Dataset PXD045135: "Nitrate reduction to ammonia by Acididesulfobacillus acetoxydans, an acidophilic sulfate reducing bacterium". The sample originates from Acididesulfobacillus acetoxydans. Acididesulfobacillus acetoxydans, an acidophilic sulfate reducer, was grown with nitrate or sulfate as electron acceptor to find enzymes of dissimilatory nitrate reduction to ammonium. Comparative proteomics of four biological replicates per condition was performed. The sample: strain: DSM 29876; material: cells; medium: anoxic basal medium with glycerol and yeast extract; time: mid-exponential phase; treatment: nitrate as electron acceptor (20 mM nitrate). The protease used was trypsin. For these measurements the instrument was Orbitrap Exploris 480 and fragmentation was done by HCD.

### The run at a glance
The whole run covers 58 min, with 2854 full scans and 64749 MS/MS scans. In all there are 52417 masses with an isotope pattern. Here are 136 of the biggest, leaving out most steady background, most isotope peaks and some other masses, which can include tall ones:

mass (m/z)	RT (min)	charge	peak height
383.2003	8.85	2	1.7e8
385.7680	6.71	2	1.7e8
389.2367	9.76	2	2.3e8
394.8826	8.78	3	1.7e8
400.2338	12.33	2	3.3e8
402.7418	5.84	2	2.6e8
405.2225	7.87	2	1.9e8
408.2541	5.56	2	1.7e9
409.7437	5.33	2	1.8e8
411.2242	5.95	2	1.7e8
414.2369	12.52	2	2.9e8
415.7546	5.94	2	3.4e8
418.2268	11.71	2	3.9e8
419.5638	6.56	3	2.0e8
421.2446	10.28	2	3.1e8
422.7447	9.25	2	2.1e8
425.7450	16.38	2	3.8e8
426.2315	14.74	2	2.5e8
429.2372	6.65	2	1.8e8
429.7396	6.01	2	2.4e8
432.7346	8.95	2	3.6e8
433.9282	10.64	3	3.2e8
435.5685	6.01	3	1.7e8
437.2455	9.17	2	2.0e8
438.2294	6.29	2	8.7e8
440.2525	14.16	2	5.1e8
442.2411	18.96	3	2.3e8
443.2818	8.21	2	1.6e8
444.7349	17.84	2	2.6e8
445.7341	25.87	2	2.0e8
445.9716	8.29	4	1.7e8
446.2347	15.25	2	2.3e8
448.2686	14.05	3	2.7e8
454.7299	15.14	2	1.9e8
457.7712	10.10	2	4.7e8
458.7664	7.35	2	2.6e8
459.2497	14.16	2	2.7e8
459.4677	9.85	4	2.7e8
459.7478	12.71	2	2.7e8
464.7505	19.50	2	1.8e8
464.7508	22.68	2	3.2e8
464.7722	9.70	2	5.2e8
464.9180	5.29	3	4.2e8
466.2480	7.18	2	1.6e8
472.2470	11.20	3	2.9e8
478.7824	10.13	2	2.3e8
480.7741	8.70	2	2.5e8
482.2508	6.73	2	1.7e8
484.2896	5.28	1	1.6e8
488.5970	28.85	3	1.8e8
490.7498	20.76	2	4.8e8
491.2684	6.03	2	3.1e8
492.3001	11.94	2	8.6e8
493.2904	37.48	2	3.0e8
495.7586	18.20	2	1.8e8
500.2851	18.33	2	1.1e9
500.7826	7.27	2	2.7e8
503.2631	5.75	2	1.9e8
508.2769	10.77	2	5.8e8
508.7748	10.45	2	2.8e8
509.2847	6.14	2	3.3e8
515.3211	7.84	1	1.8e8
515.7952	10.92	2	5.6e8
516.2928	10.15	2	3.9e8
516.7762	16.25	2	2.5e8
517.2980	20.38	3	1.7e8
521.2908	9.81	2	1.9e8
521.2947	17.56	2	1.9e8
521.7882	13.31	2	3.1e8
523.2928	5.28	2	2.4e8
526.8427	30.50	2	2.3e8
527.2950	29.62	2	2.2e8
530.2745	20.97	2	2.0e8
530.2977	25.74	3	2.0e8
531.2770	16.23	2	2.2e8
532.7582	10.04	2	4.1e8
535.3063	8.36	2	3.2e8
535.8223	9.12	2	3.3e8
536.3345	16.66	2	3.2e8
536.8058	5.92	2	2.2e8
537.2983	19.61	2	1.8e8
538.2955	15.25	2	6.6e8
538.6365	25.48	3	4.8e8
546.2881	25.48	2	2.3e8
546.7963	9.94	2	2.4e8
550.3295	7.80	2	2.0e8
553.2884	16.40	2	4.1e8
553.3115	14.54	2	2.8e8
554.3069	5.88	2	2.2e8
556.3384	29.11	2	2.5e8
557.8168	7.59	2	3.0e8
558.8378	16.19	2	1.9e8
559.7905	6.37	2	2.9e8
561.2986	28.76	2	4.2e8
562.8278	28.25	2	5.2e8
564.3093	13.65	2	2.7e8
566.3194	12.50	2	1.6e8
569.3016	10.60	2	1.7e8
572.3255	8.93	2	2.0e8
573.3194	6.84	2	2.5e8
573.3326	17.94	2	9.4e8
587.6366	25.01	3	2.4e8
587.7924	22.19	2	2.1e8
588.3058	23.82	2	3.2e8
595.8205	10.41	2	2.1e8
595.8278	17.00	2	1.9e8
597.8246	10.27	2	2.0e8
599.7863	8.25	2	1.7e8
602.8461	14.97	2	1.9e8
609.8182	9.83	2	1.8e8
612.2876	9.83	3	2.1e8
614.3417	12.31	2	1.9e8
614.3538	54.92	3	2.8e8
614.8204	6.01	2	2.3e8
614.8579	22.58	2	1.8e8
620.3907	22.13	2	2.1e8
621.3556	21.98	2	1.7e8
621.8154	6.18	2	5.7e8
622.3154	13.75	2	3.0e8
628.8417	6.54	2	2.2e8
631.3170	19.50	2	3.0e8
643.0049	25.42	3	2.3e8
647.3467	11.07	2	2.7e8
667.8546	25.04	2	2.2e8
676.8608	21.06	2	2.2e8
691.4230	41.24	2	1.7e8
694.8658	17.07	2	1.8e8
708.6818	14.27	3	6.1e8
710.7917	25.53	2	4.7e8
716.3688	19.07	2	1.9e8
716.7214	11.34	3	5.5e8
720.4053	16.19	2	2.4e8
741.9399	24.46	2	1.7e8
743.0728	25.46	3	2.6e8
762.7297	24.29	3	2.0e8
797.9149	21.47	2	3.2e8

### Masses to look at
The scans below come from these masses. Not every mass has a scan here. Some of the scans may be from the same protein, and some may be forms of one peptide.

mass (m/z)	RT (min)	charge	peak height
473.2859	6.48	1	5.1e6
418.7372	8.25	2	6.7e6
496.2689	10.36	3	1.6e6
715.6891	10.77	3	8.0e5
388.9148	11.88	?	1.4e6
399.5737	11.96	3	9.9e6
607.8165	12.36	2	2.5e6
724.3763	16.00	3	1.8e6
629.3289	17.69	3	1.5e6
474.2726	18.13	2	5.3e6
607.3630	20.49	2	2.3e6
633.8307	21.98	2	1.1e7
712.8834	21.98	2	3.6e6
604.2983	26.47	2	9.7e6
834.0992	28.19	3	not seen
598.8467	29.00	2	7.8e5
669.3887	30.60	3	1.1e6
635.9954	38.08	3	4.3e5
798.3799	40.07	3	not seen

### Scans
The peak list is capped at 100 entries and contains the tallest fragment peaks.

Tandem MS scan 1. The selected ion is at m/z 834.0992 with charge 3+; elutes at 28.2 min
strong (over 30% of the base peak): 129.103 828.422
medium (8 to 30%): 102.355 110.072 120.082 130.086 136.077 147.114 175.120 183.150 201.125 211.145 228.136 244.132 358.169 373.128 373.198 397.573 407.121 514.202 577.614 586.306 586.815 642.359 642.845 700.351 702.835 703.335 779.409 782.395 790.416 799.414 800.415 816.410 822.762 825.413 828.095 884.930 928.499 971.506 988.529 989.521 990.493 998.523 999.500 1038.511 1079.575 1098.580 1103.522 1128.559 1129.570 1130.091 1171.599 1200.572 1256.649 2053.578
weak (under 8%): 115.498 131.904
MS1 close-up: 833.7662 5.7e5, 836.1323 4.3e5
Fragment assignments: 147.114 (y1 +K) | 1103.522 (y9) | 244.132 (b2 +DK) | 1171.599 (b10) | 586.306 (b10^2) | 642.845 (b11^2 +I) | 129.103 (y1-H2O) | 130.086 (y1-NH3) | 828.095 (prec-H2O^3) | 828.422 (prec-NH3^3) | 110.072 (immonium H) | 136.077 (immonium Y)
Candidate peptides: {"DKTDLIRAEEILNEDHYGLQK": "highly likely, 90%"}
Protein: Lon protease (lon, A0A8S0WDQ5)

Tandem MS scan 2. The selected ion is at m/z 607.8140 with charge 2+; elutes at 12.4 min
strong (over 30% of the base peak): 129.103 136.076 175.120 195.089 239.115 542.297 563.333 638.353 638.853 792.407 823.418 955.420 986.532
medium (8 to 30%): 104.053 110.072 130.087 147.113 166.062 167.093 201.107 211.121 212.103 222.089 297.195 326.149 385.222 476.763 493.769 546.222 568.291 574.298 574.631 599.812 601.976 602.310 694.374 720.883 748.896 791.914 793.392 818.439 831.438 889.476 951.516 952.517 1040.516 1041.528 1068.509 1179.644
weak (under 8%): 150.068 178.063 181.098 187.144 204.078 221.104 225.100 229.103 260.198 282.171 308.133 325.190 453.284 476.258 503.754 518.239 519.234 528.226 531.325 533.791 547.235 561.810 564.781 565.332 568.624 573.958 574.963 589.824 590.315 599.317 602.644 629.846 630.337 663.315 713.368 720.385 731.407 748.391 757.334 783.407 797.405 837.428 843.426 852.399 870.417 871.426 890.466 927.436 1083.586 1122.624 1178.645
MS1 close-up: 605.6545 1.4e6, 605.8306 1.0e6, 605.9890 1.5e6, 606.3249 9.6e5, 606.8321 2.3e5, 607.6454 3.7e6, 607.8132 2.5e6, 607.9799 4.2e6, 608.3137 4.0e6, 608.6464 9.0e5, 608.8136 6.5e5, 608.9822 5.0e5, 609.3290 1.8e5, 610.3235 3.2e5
Fragment assignments: 175.120 (y1 +R) | 531.325 (y5) | 731.407 (y7 +AE) | 818.439 (y8 +S) | 889.476 (y9 +A) | 986.532 (y10 +P) | 493.769 (y10^2) | 1083.586 (y11 +P) | 542.297 (y11^2) | 229.103 (b2 +MP) | 1040.516 (b11) | 201.107 (a2) | 104.053 (immonium M) | 1041.528 (b11 M+1)
Candidate peptides: {"MPPASAEGTVVR": "almost certain, 99%"}
Protein: Lon protease (lon, A0A8S0WDQ5)
Further peaks fit a co-eluting peptide: THSGYPGGLKEMPYKR (3+, m/z 607.64): 239.115 (b2) | 326.149 (b3) | 563.333 (y4) | 694.374 (y5) | 757.334 (b8) | 823.418 (y6) | 870.417 (b9) | 951.516 (y7) | 1178.645 (y10)

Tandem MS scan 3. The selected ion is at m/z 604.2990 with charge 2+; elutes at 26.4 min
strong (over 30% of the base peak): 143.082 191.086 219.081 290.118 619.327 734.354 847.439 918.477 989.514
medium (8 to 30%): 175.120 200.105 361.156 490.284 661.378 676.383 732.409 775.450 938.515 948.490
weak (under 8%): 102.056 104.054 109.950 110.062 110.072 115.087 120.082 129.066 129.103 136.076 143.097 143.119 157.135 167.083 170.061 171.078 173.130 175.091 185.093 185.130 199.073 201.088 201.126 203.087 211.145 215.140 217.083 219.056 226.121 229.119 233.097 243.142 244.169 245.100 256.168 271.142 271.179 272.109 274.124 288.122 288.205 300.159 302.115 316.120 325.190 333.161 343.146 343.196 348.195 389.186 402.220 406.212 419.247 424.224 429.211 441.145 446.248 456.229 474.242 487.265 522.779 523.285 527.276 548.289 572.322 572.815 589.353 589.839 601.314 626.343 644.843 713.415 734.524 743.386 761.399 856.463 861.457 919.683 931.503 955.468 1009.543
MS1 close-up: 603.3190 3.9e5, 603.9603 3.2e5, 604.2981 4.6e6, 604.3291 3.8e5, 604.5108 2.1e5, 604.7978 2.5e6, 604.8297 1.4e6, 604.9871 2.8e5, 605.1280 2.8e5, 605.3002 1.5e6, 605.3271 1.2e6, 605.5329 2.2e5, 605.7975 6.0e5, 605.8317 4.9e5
Fragment assignments: 175.120 (y1 +R) | 288.205 (y2 +L) | 419.247 (y3 +M) | 490.284 (y4 +A) | 619.327 (y5 +E) | 734.354 (y6 +D) | 847.439 (y7 +I) | 424.224 (y7^2) | 918.477 (y8 +A) | 989.514 (y9 +A) | 219.081 (b2 +SM) | 290.118 (b3 +A) | 361.156 (b4 +A) | 474.242 (b5 +I) | 271.179 (y2-NH3) | 402.220 (y3-NH3) | 601.314 (y5-H2O) | 272.109 (b3-H2O) | 343.146 (b4-H2O) | 456.229 (b5-H2O) | 191.086 (a2) | 333.161 (a4) | 446.248 (a5) | 115.087 (internal AA-CO) | 143.082 (internal AA) | 157.135 (internal AI-CO) | 175.091 (internal MA-CO) | 185.130 (internal AI) | 201.088 (internal EA) | 201.126 (internal ID-CO) | 203.087 (internal MA) | 229.119 (internal ID) | 256.168 (internal AAI) | 274.124 (internal MAA) | 300.159 (internal AID) | 102.056 (immonium E) | 104.054 (immonium M)
Candidate peptides: {"SMAAIDEAMLR": "almost certain, 99%"}
Protein: Lon protease (lon, A0A8S0WDQ5)
Further peaks fit a co-eluting peptide: AGAAYVSPFLGR (2+, m/z 604.83): 129.066 (b2) | 200.105 (b3) | 271.142 (b4) | 589.353 (y5) | 676.383 (y6) | 775.450 (y7) | 938.515 (y8)

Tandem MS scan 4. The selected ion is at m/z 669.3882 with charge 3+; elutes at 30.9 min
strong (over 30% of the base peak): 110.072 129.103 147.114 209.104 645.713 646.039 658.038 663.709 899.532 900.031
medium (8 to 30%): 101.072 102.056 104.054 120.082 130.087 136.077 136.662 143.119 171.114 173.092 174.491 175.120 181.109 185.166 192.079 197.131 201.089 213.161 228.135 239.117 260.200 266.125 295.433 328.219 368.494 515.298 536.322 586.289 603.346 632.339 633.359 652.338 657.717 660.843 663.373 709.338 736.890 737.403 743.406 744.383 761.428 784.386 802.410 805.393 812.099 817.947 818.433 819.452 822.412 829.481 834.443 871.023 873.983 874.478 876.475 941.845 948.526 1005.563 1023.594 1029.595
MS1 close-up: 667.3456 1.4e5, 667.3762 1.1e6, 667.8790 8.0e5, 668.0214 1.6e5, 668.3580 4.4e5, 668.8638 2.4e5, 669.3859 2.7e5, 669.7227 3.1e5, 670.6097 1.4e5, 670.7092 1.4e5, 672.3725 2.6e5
Fragment assignments: 147.114 (y1 +K) | 260.200 (y2 +L) | 536.322 (y9^2) | 871.023 (y15^2) | 899.532 (y16^2 +G) | 645.713 (y17^3 +H) | 209.104 (b2 +AH) | 266.125 (b3 +G) | 709.338 (b7) | 822.412 (b8 +I) | 873.983 (b16^2) | 129.103 (y1-H2O) | 130.087 (y1-NH3) | 805.393 (b8-NH3) | 181.109 (a2) | 663.373 (prec-H2O^3) | 663.709 (prec-NH3^3) | 102.056 (immonium E) | 110.072 (immonium H) | 874.478 (b16^2 M+1) | 900.031 (y16^2 M+1)
Candidate peptides: {"AHGLNSEILSIDRNILLK": "highly likely, 90%"}
Protein: Lon protease (lon, A0A8S0WDQ5)

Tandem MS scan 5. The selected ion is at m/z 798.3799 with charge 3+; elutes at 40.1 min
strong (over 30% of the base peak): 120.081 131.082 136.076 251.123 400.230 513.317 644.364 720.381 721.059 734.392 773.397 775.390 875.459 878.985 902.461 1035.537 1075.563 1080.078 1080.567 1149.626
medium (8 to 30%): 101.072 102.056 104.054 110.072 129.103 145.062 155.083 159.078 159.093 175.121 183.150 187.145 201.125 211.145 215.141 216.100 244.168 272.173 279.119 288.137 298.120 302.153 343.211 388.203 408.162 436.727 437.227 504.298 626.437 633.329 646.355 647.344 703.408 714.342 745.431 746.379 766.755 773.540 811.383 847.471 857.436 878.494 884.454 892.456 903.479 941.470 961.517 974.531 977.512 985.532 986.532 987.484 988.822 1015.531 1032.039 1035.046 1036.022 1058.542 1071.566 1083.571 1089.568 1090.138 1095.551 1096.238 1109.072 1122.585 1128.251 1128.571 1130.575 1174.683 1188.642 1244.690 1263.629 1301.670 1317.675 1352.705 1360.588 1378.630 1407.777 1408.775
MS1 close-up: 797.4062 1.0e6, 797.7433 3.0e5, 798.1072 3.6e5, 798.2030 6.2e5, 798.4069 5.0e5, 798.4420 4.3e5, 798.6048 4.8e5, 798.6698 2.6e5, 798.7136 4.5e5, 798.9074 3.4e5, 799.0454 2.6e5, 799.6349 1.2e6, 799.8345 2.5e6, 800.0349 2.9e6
Fragment assignments: 175.121 (y1 +R) | 272.173 (y2 +P) | 343.211 (y3 +A) | 400.230 (y4 +G) | 513.317 (y5 +L) | 644.364 (y6 +M) | 773.397 (y7 +E) | 1015.531 (y9 +LE) | 298.120 (b2-H2O) | 987.484 (b8-H2O) | 1360.588 (b11-H2O) | 102.056 (a1) | 288.137 (a2) | 104.054 (immonium M) | 110.072 (immonium H) | 159.093 (immonium W)
Candidate peptides: {"EWEPHVLNEEDLEEMLGAPR": "highly likely, 90%"}
Protein: Lon protease (lon, A0A8S0WDQ5)
Further peaks fit a co-eluting peptide: MFELNNITEMVVR (2+, m/z 798.40): 279.119 (b2) | 408.162 (b3) | 504.298 (y4) | 734.392 (y6) | 847.471 (y7) | 961.517 (y8) | 1075.563 (y9) | 1188.642 (y10)

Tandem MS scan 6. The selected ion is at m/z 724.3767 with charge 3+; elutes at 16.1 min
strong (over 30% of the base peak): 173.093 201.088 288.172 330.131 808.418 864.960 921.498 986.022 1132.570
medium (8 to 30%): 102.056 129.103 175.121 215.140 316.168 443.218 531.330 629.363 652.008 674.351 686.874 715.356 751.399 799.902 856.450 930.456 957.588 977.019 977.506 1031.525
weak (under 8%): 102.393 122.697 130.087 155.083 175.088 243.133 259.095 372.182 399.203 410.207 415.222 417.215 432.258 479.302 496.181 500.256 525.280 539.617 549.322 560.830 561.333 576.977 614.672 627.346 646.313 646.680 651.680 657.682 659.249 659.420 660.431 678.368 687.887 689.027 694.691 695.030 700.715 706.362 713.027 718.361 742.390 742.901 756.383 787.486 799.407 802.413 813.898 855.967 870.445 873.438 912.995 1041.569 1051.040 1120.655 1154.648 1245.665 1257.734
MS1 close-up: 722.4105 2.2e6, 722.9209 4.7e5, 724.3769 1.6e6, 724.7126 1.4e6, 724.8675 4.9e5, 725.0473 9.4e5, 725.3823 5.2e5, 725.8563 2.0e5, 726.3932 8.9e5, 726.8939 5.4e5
Fragment assignments: 175.121 (y1 +R) | 432.258 (y3 +KE) | 531.330 (y4 +V) | 659.420 (y5 +K) | 787.486 (y6 +Q) | 957.588 (y8 +GL) | 479.302 (y8^2) | 1120.655 (y9 +Y) | 560.830 (y9^2) | 1257.734 (y10 +H) | 629.363 (y10^2) | 686.874 (y11^2 +D) | 751.399 (y12^2 +E) | 808.418 (y13^2 +N) | 864.960 (y14^2 +L) | 921.498 (y15^2 +I) | 614.672 (y15^3) | 986.022 (y16^2 +E) | 657.682 (y16^3) | 201.088 (b2 +AE) | 330.131 (b3 +E) | 443.218 (b4 +I) | 870.445 (b15^2) | 678.368 (y11-NH3^2) | 742.390 (y12-H2O^2) | 799.407 (y13-H2O^2) | 799.902 (y13-NH3^2) | 855.967 (y14-H2O^2) | 856.450 (y14-NH3^2) | 912.995 (y15-NH3^2) | 977.019 (y16-H2O^2) | 977.506 (y16-NH3^2) | 173.093 (a2) | 415.222 (a4) | 259.095 (internal EE) | 496.181 (internal NEDH) | 102.056 (immonium E) | 561.333 (y9^2 M+1)
Candidate peptides: {"AEEILNEDHYGLQKVKER": "almost certain, 99%"}
Protein: Lon protease (lon, A0A8S0WDQ5)

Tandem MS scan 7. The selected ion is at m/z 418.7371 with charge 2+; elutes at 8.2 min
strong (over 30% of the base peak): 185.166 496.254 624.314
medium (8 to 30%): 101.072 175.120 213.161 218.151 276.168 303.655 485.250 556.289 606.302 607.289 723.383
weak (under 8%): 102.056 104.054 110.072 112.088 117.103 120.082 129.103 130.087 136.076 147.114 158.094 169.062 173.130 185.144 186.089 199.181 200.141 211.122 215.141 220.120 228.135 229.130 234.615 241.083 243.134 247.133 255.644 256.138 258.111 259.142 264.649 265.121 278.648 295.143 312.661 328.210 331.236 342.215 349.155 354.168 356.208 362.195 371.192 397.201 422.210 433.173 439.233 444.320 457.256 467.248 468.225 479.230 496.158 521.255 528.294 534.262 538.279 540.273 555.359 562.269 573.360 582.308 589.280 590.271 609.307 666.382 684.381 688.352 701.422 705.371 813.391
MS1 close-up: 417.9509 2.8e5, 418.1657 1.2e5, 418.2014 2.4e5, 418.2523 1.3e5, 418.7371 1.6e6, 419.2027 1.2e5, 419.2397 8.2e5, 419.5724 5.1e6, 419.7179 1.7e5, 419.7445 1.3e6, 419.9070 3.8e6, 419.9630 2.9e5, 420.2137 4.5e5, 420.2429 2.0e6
Fragment assignments: 175.120 (y1 +R) | 276.168 (y2 +T) | 439.233 (y3 +Y) | 496.254 (y4 +G) | 624.314 (y5 +Q) | 312.661 (y5^2) | 723.383 (y6 +V) | 362.195 (y6^2) | 213.161 (b2 +LV) | 158.094 (y1-NH3) | 259.142 (y2-NH3) | 422.210 (y3-NH3) | 479.230 (y4-NH3) | 606.302 (y5-H2O) | 607.289 (y5-NH3) | 303.655 (y5-H2O^2) | 705.371 (y6-H2O) | 185.166 (a2) | 186.089 (internal QG) | 200.141 (internal VQ-CO) | 228.135 (internal VQ) | 265.121 (internal YT) | 349.155 (internal QGY) | 101.072 (immonium Q) | 112.088 (immonium R-NH3) | 136.076 (immonium Y)
Candidate peptides: {"LVQGYTR": "almost certain, 99%"}
Protein: Lon protease (lon, A0A8S0WDQ5)
Further peaks fit a co-eluting peptide: ARQEAQEIIAK (3+, m/z 419.57): 147.114 (y1) | 218.151 (y2) | 331.236 (y3) | 356.208 (b3) | 444.320 (y4) | 485.250 (b4) | 556.289 (b5) | 701.422 (y6) | 813.391 (b7)

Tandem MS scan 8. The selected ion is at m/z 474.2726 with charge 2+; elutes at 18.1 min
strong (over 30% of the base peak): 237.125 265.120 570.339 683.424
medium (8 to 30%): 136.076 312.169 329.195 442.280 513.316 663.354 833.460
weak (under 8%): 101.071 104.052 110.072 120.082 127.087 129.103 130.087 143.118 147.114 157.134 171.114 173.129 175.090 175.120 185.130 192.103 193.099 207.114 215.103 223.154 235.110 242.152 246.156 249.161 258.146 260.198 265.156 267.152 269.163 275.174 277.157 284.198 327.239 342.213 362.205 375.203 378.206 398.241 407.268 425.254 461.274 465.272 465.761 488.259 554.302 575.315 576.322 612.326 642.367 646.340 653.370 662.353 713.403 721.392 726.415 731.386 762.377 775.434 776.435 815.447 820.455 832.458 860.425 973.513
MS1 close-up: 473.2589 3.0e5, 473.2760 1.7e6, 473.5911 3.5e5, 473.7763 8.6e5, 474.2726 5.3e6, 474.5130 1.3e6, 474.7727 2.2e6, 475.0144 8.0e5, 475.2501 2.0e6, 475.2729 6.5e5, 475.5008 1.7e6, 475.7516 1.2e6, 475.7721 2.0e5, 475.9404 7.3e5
Fragment assignments: 175.120 (y1 +R) | 329.195 (y3 +PG) | 442.280 (y4 +L) | 513.316 (y5 +A) | 570.339 (y6 +G) | 683.424 (y7 +I) | 342.213 (y7^2) | 265.120 (b2 +TY) | 378.206 (b3 +I) | 312.169 (y3-NH3) | 425.254 (y4-NH3) | 277.157 (y6-NH3^2) | 237.125 (a2) | 465.761 (prec-NH3^2) | 143.118 (internal IG-CO) | 171.114 (internal IG) | 242.152 (internal IGA) | 136.076 (immonium Y)
Candidate peptides: {"TYIGALPGR": "almost certain, 99%"}
Protein: Lon protease (lon, A0A8S0WDQ5)
Further peaks fit a co-eluting peptide: LAMEVKHILENNKAER (4+, m/z 474.51): 185.130 (b2) | 375.203 (y3) | 731.386 (y6) | 860.425 (y7) | 973.513 (y8)

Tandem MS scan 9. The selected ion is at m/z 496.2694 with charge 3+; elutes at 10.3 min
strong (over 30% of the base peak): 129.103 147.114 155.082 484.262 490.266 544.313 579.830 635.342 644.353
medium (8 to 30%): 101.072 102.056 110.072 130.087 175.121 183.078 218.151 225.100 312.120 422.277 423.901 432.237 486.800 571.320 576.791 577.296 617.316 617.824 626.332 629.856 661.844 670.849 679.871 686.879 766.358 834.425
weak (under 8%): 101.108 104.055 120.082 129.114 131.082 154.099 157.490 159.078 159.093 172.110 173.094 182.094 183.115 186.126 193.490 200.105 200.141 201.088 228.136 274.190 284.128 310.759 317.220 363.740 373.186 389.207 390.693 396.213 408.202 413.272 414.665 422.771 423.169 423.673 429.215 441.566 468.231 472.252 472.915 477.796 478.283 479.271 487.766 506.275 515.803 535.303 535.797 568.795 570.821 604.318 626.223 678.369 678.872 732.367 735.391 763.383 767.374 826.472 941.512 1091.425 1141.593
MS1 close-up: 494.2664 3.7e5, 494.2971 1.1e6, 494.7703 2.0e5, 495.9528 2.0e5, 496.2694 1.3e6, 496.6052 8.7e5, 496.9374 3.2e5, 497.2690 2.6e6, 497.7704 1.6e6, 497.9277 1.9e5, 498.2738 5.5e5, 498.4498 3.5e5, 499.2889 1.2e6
Fragment assignments: 147.114 (y1 +K) | 218.151 (y2 +A) | 317.220 (y3 +V) | 422.277 (y7^2) | 486.800 (y8^2 +E) | 544.313 (y9^2 +D) | 579.830 (y10^2 +A) | 644.353 (y11^2 +E) | 679.871 (y12^2 +A) | 200.105 (b2 +QA) | 670.849 (b12^2) | 129.103 (y1-H2O) | 130.087 (y1-NH3) | 200.141 (y2-H2O) | 413.272 (y7-H2O^2) | 477.796 (y8-H2O^2) | 478.283 (y8-NH3^2) | 535.303 (y9-H2O^2) | 535.797 (y9-NH3^2) | 570.821 (y10-H2O^2) | 571.320 (y10-NH3^2) | 635.342 (y11-H2O^2) | 182.094 (b2-H2O) | 183.078 (b2-NH3) | 312.120 (b3-NH3) | 576.791 (b10-H2O^2) | 661.844 (b12-H2O^2) | 101.072 (a1) | 172.110 (a2) | 490.266 (prec-H2O^3) | 173.094 (internal AE-CO) | 201.088 (internal AE) | 101.108 (immonium K) | 102.056 (immonium E) | 129.114 (immonium R) | 577.296 (b10-H2O^2 M+1)
Candidate peptides: {"QAEADELREKVAK": "almost certain, 99%"}
Protein: Lon protease (lon, A0A8S0WDQ5)

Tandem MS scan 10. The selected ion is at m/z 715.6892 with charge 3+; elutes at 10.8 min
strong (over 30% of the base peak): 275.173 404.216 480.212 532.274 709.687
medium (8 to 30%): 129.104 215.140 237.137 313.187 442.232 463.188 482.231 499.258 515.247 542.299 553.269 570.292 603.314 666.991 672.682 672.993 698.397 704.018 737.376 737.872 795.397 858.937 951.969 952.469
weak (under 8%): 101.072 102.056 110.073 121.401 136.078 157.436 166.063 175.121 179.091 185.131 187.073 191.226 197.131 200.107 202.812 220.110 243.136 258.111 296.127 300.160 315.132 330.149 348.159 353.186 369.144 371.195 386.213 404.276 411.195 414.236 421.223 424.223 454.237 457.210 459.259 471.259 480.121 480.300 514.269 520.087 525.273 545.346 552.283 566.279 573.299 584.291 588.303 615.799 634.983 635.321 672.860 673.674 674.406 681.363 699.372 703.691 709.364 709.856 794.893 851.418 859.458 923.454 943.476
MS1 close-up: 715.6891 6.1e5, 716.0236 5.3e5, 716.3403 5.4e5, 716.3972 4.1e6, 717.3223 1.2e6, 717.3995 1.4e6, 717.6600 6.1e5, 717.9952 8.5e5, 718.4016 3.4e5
Fragment assignments: 545.346 (y4) | 672.860 (y11^2) | 737.376 (y12^2 +E) | 794.893 (y13^2 +D) | 858.937 (y14^2 +K) | 923.454 (y15^2 +E) | 951.969 (y16^2 +G) | 634.983 (y16^3) | 672.682 (y17^3 +L) | 243.136 (b2 +EL) | 300.160 (b3 +G) | 129.104 (y1-H2O) | 386.213 (y6-H2O^2) | 411.195 (b4-H2O) | 102.056 (a1) | 215.140 (a2) | 709.687 (prec-H2O^3) | 101.072 (immonium Q) | 635.321 (y16^3 M+1) | 737.872 (y12^2 M+1) | 795.397 (y13^2 M+1) | 952.469 (y16^2 M+1)
Candidate peptides: {"ELGEKDERQAEADELREK": "highly likely, 90%"}
Protein: Lon protease (lon, A0A8S0WDQ5)

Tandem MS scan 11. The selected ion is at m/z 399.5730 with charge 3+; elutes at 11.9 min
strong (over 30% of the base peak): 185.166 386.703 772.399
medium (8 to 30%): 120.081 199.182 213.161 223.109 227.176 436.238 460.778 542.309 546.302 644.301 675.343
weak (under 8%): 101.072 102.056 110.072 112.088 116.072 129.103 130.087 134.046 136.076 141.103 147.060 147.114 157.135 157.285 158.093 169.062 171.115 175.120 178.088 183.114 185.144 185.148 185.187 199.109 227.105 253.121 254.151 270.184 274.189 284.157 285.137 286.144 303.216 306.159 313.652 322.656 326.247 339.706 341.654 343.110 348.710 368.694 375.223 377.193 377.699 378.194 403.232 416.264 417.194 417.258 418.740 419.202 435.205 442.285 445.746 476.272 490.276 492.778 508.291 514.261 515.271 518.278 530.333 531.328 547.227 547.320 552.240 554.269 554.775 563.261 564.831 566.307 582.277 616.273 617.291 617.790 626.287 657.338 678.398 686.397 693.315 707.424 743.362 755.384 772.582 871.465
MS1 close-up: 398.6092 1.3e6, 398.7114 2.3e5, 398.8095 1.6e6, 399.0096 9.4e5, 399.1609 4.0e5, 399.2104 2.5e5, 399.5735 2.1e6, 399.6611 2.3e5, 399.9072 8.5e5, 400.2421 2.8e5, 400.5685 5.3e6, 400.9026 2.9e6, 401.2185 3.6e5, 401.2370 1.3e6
Fragment assignments: 147.114 (y1 +K) | 303.216 (y2 +R) | 417.258 (y3 +N) | 546.302 (y4 +E) | 675.343 (y5 +E) | 772.399 (y6 +P) | 386.703 (y6^2) | 871.465 (y7 +V) | 436.238 (y7^2) | 492.778 (y8^2 +L) | 213.161 (b2 +VI) | 326.247 (b3 +L) | 129.103 (y1-H2O) | 130.087 (y1-NH3) | 657.338 (y5-H2O) | 377.699 (y6-H2O^2) | 378.194 (y6-NH3^2) | 185.166 (a2) | 199.109 (internal PE-CO) | 199.182 (internal IL-CO) | 227.105 (internal PE) | 227.176 (internal IL) | 102.056 (immonium E) | 112.088 (immonium R-NH3)
Candidate peptides: {"VILVPEENRK": "almost certain, 99%"}
Protein: Lon protease (lon, A0A8S0WDQ5)

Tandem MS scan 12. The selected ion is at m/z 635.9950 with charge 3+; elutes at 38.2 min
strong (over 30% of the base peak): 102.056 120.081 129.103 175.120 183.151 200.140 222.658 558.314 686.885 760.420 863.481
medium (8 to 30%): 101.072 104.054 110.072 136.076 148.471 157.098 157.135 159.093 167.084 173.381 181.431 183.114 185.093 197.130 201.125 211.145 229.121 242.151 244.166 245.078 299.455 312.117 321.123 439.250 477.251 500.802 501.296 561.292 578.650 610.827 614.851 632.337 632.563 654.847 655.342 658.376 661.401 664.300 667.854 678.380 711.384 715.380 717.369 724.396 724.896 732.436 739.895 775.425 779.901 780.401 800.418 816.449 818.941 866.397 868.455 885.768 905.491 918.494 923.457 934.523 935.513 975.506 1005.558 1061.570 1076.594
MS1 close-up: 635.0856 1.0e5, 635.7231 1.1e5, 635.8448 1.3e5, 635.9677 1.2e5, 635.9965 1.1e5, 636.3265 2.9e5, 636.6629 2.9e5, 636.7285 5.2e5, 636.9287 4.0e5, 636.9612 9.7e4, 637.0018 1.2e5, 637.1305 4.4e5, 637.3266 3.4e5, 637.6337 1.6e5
Fragment assignments: 175.120 (y1 +R) | 661.401 (y6) | 732.436 (y7 +A) | 863.481 (y8 +M) | 934.523 (y9 +A) | 1005.558 (y10 +A) | 1076.594 (y11 +A) | 654.847 (y13^2 +TM) | 711.384 (y14^2 +I) | 739.895 (y15^2 +G) | 775.425 (y16^2 +A) | 818.941 (y17^2 +S) | 104.054 (immonium M)
Candidate peptides: {"DGPSAGITMAAAMASALSKR": "almost certain, 99%"}
Protein: Lon protease (lon, A0A8S0WDQ5)

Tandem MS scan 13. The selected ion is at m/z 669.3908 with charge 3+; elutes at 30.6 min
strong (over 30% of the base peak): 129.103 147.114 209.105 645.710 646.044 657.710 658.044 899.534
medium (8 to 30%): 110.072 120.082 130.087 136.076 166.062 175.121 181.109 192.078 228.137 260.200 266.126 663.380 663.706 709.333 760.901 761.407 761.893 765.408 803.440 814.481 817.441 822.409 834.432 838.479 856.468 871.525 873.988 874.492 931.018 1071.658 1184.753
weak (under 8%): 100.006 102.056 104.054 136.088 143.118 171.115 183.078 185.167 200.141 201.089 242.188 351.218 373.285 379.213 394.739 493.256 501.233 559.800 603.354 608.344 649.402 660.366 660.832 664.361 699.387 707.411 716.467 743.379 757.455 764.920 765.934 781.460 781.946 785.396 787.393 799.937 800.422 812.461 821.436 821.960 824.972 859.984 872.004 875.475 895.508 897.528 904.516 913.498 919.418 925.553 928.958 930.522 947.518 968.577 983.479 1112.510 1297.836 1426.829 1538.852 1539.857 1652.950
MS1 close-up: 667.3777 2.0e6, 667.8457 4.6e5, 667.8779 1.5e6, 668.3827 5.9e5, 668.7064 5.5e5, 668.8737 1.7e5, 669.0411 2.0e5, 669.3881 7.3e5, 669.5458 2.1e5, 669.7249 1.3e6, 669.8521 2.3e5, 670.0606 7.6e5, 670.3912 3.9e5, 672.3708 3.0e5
Same precursor as scan 4 and at about the same time. Shared peaks include that scan's b3, b7, b8, b16^2, y1, y2, y16^2 and y17^3.
Fragment assignments: 147.114 (y1 +K) | 260.200 (y2 +L) | 373.285 (y3 +L) | 1071.658 (y9) | 1184.753 (y10 +L) | 1297.836 (y11 +I) | 757.455 (y13^2 +SE) | 814.481 (y14^2 +N) | 899.534 (y16^2 +GL) | 645.710 (y17^3 +H) | 209.105 (b2 +AH) | 266.126 (b3 +G) | 379.213 (b4 +L) | 493.256 (b5 +N) | 709.333 (b7 +SE) | 822.409 (b8 +I) | 760.901 (b14^2) | 817.441 (b15^2 +I) | 873.988 (b16^2 +L) | 930.522 (b17^2 +L) | 129.103 (y1-H2O) | 130.087 (y1-NH3) | 242.188 (y2-H2O) | 559.800 (b11-NH3^2) | 181.109 (a2) | 351.218 (a4) | 663.380 (prec-H2O^3) | 663.706 (prec-NH3^3) | 143.118 (internal GL-CO) | 171.115 (internal GL) | 200.141 (internal LN-CO) | 228.137 (internal LN) | 102.056 (immonium E) | 110.072 (immonium H) | 646.044 (y17^3 M+1) | 761.407 (b14^2 M+1) | 874.492 (b16^2 M+1) | 931.018 (b17^2 M+1)
Candidate peptides: {"AHGLNSEILSIDRNILLK": "almost certain, 99%"}
Protein: Lon protease (lon, A0A8S0WDQ5)

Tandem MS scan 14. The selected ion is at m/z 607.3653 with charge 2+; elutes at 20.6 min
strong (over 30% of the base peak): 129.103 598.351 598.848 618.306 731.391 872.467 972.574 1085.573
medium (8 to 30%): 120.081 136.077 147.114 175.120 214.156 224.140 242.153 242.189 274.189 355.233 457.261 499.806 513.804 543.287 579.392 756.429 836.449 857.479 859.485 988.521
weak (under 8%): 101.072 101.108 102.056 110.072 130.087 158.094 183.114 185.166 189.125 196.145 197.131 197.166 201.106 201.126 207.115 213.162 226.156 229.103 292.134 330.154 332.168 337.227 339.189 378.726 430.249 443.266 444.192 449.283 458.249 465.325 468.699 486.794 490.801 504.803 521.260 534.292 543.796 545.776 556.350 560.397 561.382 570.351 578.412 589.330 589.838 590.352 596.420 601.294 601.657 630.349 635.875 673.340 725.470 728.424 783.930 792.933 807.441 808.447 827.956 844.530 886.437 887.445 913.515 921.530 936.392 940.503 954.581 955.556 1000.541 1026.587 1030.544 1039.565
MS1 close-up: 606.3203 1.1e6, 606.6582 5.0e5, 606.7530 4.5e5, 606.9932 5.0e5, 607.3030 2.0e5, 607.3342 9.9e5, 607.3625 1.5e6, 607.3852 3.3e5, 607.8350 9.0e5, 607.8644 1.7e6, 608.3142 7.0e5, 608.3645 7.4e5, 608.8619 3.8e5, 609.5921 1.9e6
Fragment assignments: 175.120 (y1 +R) | 521.260 (y5) | 618.306 (y6 +P) | 731.391 (y7 +L) | 859.485 (y8 +K) | 430.249 (y8^2) | 972.574 (y9 +L) | 486.794 (y9^2) | 242.153 (b2 +QL) | 355.233 (b3 +L) | 596.420 (b5 +KL) | 158.094 (y1-NH3) | 954.581 (y9-H2O) | 955.556 (y9-NH3) | 224.140 (b2-H2O) | 337.227 (b3-H2O) | 465.325 (b4-H2O) | 578.412 (b5-H2O) | 579.392 (b5-NH3) | 101.072 (a1) | 214.156 (a2) | 598.351 (prec-H2O^2) | 598.848 (prec-NH3^2) | 242.189 (internal LK) | 444.192 (internal PGGTM) | 101.108 (immonium K)
Candidate peptides: {"QLLKLPGGTMR": "almost certain, 99%"}
Protein: Lon protease (lon, A0A8S0WDQ5)
Further peaks fit a co-eluting peptide: KPMTPEELLR (2+, m/z 607.34): 226.156 (b2) | 458.249 (b4) | 756.429 (y6) | 857.479 (y7) | 988.521 (y8) | 1085.573 (y9)

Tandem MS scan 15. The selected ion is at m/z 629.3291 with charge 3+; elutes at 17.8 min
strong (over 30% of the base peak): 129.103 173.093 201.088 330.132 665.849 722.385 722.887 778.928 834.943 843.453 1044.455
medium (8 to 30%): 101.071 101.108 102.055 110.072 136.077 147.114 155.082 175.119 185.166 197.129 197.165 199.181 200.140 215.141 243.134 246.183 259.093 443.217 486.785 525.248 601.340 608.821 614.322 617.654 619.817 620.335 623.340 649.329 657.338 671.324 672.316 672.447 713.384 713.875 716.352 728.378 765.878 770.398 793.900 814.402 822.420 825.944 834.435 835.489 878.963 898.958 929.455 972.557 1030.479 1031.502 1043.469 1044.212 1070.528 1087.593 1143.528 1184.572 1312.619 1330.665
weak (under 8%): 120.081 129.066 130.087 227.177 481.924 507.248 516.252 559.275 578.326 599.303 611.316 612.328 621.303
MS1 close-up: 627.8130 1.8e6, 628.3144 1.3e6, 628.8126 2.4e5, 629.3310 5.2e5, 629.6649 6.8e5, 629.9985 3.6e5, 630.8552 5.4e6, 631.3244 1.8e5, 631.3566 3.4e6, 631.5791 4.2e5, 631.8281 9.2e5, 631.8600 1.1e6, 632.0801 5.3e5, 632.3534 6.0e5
Against scan 6, the neutral mass is about 285.14 Da lighter. The peaks in common include scan 6's b2, b3 and b4. Shifted by that mass, divided by the ion's charge: scan 6's y3 to 147.114 (y1 here), y4 to 246.183 (y2 here), y8 to 672.447 (y6 here), y10^2 to 486.785 (y8^2 here), y12^2 to 608.821 (y10^2 here).
Fragment assignments: 147.114 (y1 +K) | 246.183 (y2 +V) | 672.447 (y6) | 972.557 (y8 +HY) | 486.785 (y8^2) | 1087.593 (y9 +D) | 608.821 (y10^2 +E) | 1330.665 (y11 +N) | 665.849 (y11^2) | 722.385 (y12^2 +L) | 778.928 (y13^2 +I) | 843.453 (y14^2 +E) | 201.088 (b2 +AE) | 330.132 (b3 +E) | 443.217 (b4 +I) | 129.103 (y1-H2O) | 130.087 (y1-NH3) | 657.338 (y11-NH3^2) | 713.384 (y12-H2O^2) | 713.875 (y12-NH3^2) | 834.435 (y14-H2O^2) | 834.943 (y14-NH3^2) | 898.958 (y15-H2O^2) | 173.093 (a2) | 199.181 (internal IL-CO) | 215.141 (internal EI-CO) | 227.177 (internal IL) | 243.134 (internal EI) | 259.093 (internal EE) | 101.071 (immonium Q) | 101.108 (immonium K) | 102.055 (immonium E) | 110.072 (immonium H) | 136.077 (immonium Y) | 722.887 (y12^2 M+1)
Candidate peptides: {"AEEILNEDHYGLQKVK": "almost certain, 99%"}
Protein: Lon protease (lon, A0A8S0WDQ5)

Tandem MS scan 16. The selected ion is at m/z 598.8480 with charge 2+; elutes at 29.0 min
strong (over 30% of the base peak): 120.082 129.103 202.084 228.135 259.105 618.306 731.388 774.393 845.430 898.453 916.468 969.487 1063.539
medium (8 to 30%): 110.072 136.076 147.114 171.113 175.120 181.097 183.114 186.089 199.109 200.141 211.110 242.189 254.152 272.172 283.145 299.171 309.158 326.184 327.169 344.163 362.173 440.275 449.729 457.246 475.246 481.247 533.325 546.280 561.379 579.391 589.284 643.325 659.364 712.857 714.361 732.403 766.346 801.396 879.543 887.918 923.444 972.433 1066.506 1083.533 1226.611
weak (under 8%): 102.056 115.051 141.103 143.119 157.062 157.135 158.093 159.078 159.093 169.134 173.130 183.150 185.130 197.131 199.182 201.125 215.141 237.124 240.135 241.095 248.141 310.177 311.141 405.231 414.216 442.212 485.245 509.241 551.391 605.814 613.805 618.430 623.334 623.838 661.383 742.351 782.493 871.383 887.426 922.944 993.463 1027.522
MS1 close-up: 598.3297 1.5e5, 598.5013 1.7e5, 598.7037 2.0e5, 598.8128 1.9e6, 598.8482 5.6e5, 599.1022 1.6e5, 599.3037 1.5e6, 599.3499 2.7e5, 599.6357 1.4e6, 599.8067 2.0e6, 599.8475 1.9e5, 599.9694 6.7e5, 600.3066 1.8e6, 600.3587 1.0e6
Against scan 14, the neutral mass is about 17.03 Da lighter. Recurring here: that scan's y1, y6 and y7. Shifted by that mass: scan 14's b5 to 579.391.
Fragment assignments: 175.120 (y1 +R) | 618.306 (y6) | 731.388 (y7 +L) | 579.391 (b5) | 158.093 (y1-NH3) | 714.361 (y7-NH3) | 561.379 (b5-H2O) | 197.131 (a2) | 551.391 (a5)
Candidate peptides: {"[Gln->pyro-Glu]-QLLKLPGGTMR": "highly likely, 90%"}
Protein: Lon protease (lon, A0A8S0WDQ5)
Further peaks fit a co-eluting peptide: INAPSAWFYK (2+, m/z 598.81): 147.114 (y1) | 228.135 (b2) | 299.171 (b3) | 310.177 (y2) | 457.246 (y3) | 643.325 (y4) | 801.396 (y6) | 969.487 (y8)

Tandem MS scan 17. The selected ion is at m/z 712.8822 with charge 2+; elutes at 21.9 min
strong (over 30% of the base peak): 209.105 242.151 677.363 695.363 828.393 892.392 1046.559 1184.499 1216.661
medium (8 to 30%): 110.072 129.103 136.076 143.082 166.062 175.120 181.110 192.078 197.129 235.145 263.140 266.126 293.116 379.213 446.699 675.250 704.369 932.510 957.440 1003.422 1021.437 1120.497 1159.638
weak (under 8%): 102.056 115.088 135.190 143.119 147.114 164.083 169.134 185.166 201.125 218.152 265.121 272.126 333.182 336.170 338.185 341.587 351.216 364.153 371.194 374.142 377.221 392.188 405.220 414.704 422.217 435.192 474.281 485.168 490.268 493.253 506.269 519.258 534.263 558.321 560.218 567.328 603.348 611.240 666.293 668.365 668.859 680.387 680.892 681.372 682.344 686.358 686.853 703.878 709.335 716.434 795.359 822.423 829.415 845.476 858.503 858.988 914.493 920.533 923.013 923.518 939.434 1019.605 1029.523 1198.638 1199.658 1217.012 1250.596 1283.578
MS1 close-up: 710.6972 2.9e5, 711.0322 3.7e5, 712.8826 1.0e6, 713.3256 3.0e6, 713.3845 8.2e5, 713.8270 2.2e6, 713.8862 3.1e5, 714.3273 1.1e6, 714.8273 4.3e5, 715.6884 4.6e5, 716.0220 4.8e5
Relative to scan 4, the neutral mass is about 581.39 Da lighter. Recurring here: scan 4's b2, b3, b7 and b8.
Fragment assignments: 175.120 (y1 +R) | 490.268 (y4 +SID) | 603.348 (y5 +L) | 716.434 (y6 +I) | 845.476 (y7 +E) | 932.510 (y8 +S) | 1046.559 (y9 +N) | 1159.638 (y10 +L) | 1216.661 (y11 +G) | 677.363 (y12^2 +H) | 209.105 (b2 +AH) | 266.126 (b3 +G) | 379.213 (b4 +L) | 493.253 (b5 +N) | 709.335 (b7 +SE) | 822.423 (b8 +I) | 914.493 (y8-H2O) | 1029.523 (y9-NH3) | 1198.638 (y11-H2O) | 668.365 (y12-H2O^2) | 181.110 (a2) | 351.216 (a4) | 703.878 (prec-H2O^2) | 704.369 (prec-NH3^2) | 422.217 (internal HGLN) | 102.056 (immonium E) | 110.072 (immonium H)
Candidate peptides: {"AHGLNSEILSIDR": "almost certain, 99%"}
Protein: Lon protease (lon, A0A8S0WDQ5)
Further peaks fit a co-eluting peptide: AAVYEPEM[Oxidation]WDAK (2+, m/z 713.33): 143.082 (b2) | 147.114 (y1) | 218.152 (y2) | 242.151 (b3) | 519.258 (y4) | 534.263 (b5) | 666.293 (y5) | 892.392 (y7) | 1021.437 (y8) | 1184.499 (y9)

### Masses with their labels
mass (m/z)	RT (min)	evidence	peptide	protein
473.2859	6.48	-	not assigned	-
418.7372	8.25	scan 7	LVQGYTR	lon
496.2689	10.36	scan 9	QAEADELREKVAK	lon
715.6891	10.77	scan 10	ELGEKDERQAEADELREK	lon
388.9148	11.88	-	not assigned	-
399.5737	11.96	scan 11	VILVPEENRK	lon
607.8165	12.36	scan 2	MPPASAEGTVVR	lon
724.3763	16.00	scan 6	AEEILNEDHYGLQKVKER	lon
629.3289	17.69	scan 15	AEEILNEDHYGLQKVK	lon
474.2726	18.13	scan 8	TYIGALPGR	lon
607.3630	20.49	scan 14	QLLKLPGGTMR	lon
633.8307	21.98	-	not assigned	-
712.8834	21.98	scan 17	AHGLNSEILSIDR	lon
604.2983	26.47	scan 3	SMAAIDEAMLR	lon
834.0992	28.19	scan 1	DKTDLIRAEEILNEDHYGLQK	lon
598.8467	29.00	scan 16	[Gln->pyro-Glu]-QLLKLPGGTMR	lon
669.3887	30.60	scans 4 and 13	AHGLNSEILSIDRNILLK	lon
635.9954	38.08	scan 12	DGPSAGITMAAAMASALSKR	lon
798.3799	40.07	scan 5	EWEPHVLNEEDLEEMLGAPR	lon

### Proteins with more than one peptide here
- Scans 1, 2, 3, 4, 5, 6, 7, 8, 9, 10, 11, 12, 13, 14, 15, 16 and 17: 15 peptides of Lon protease (lon, A0A8S0WDQ5). These scans cover residues 32-42, 75-85, 237-257, 278-289, 306-330, 394-402, 511-535, 561-580, 673-692 and 730-739 of its 804 residues.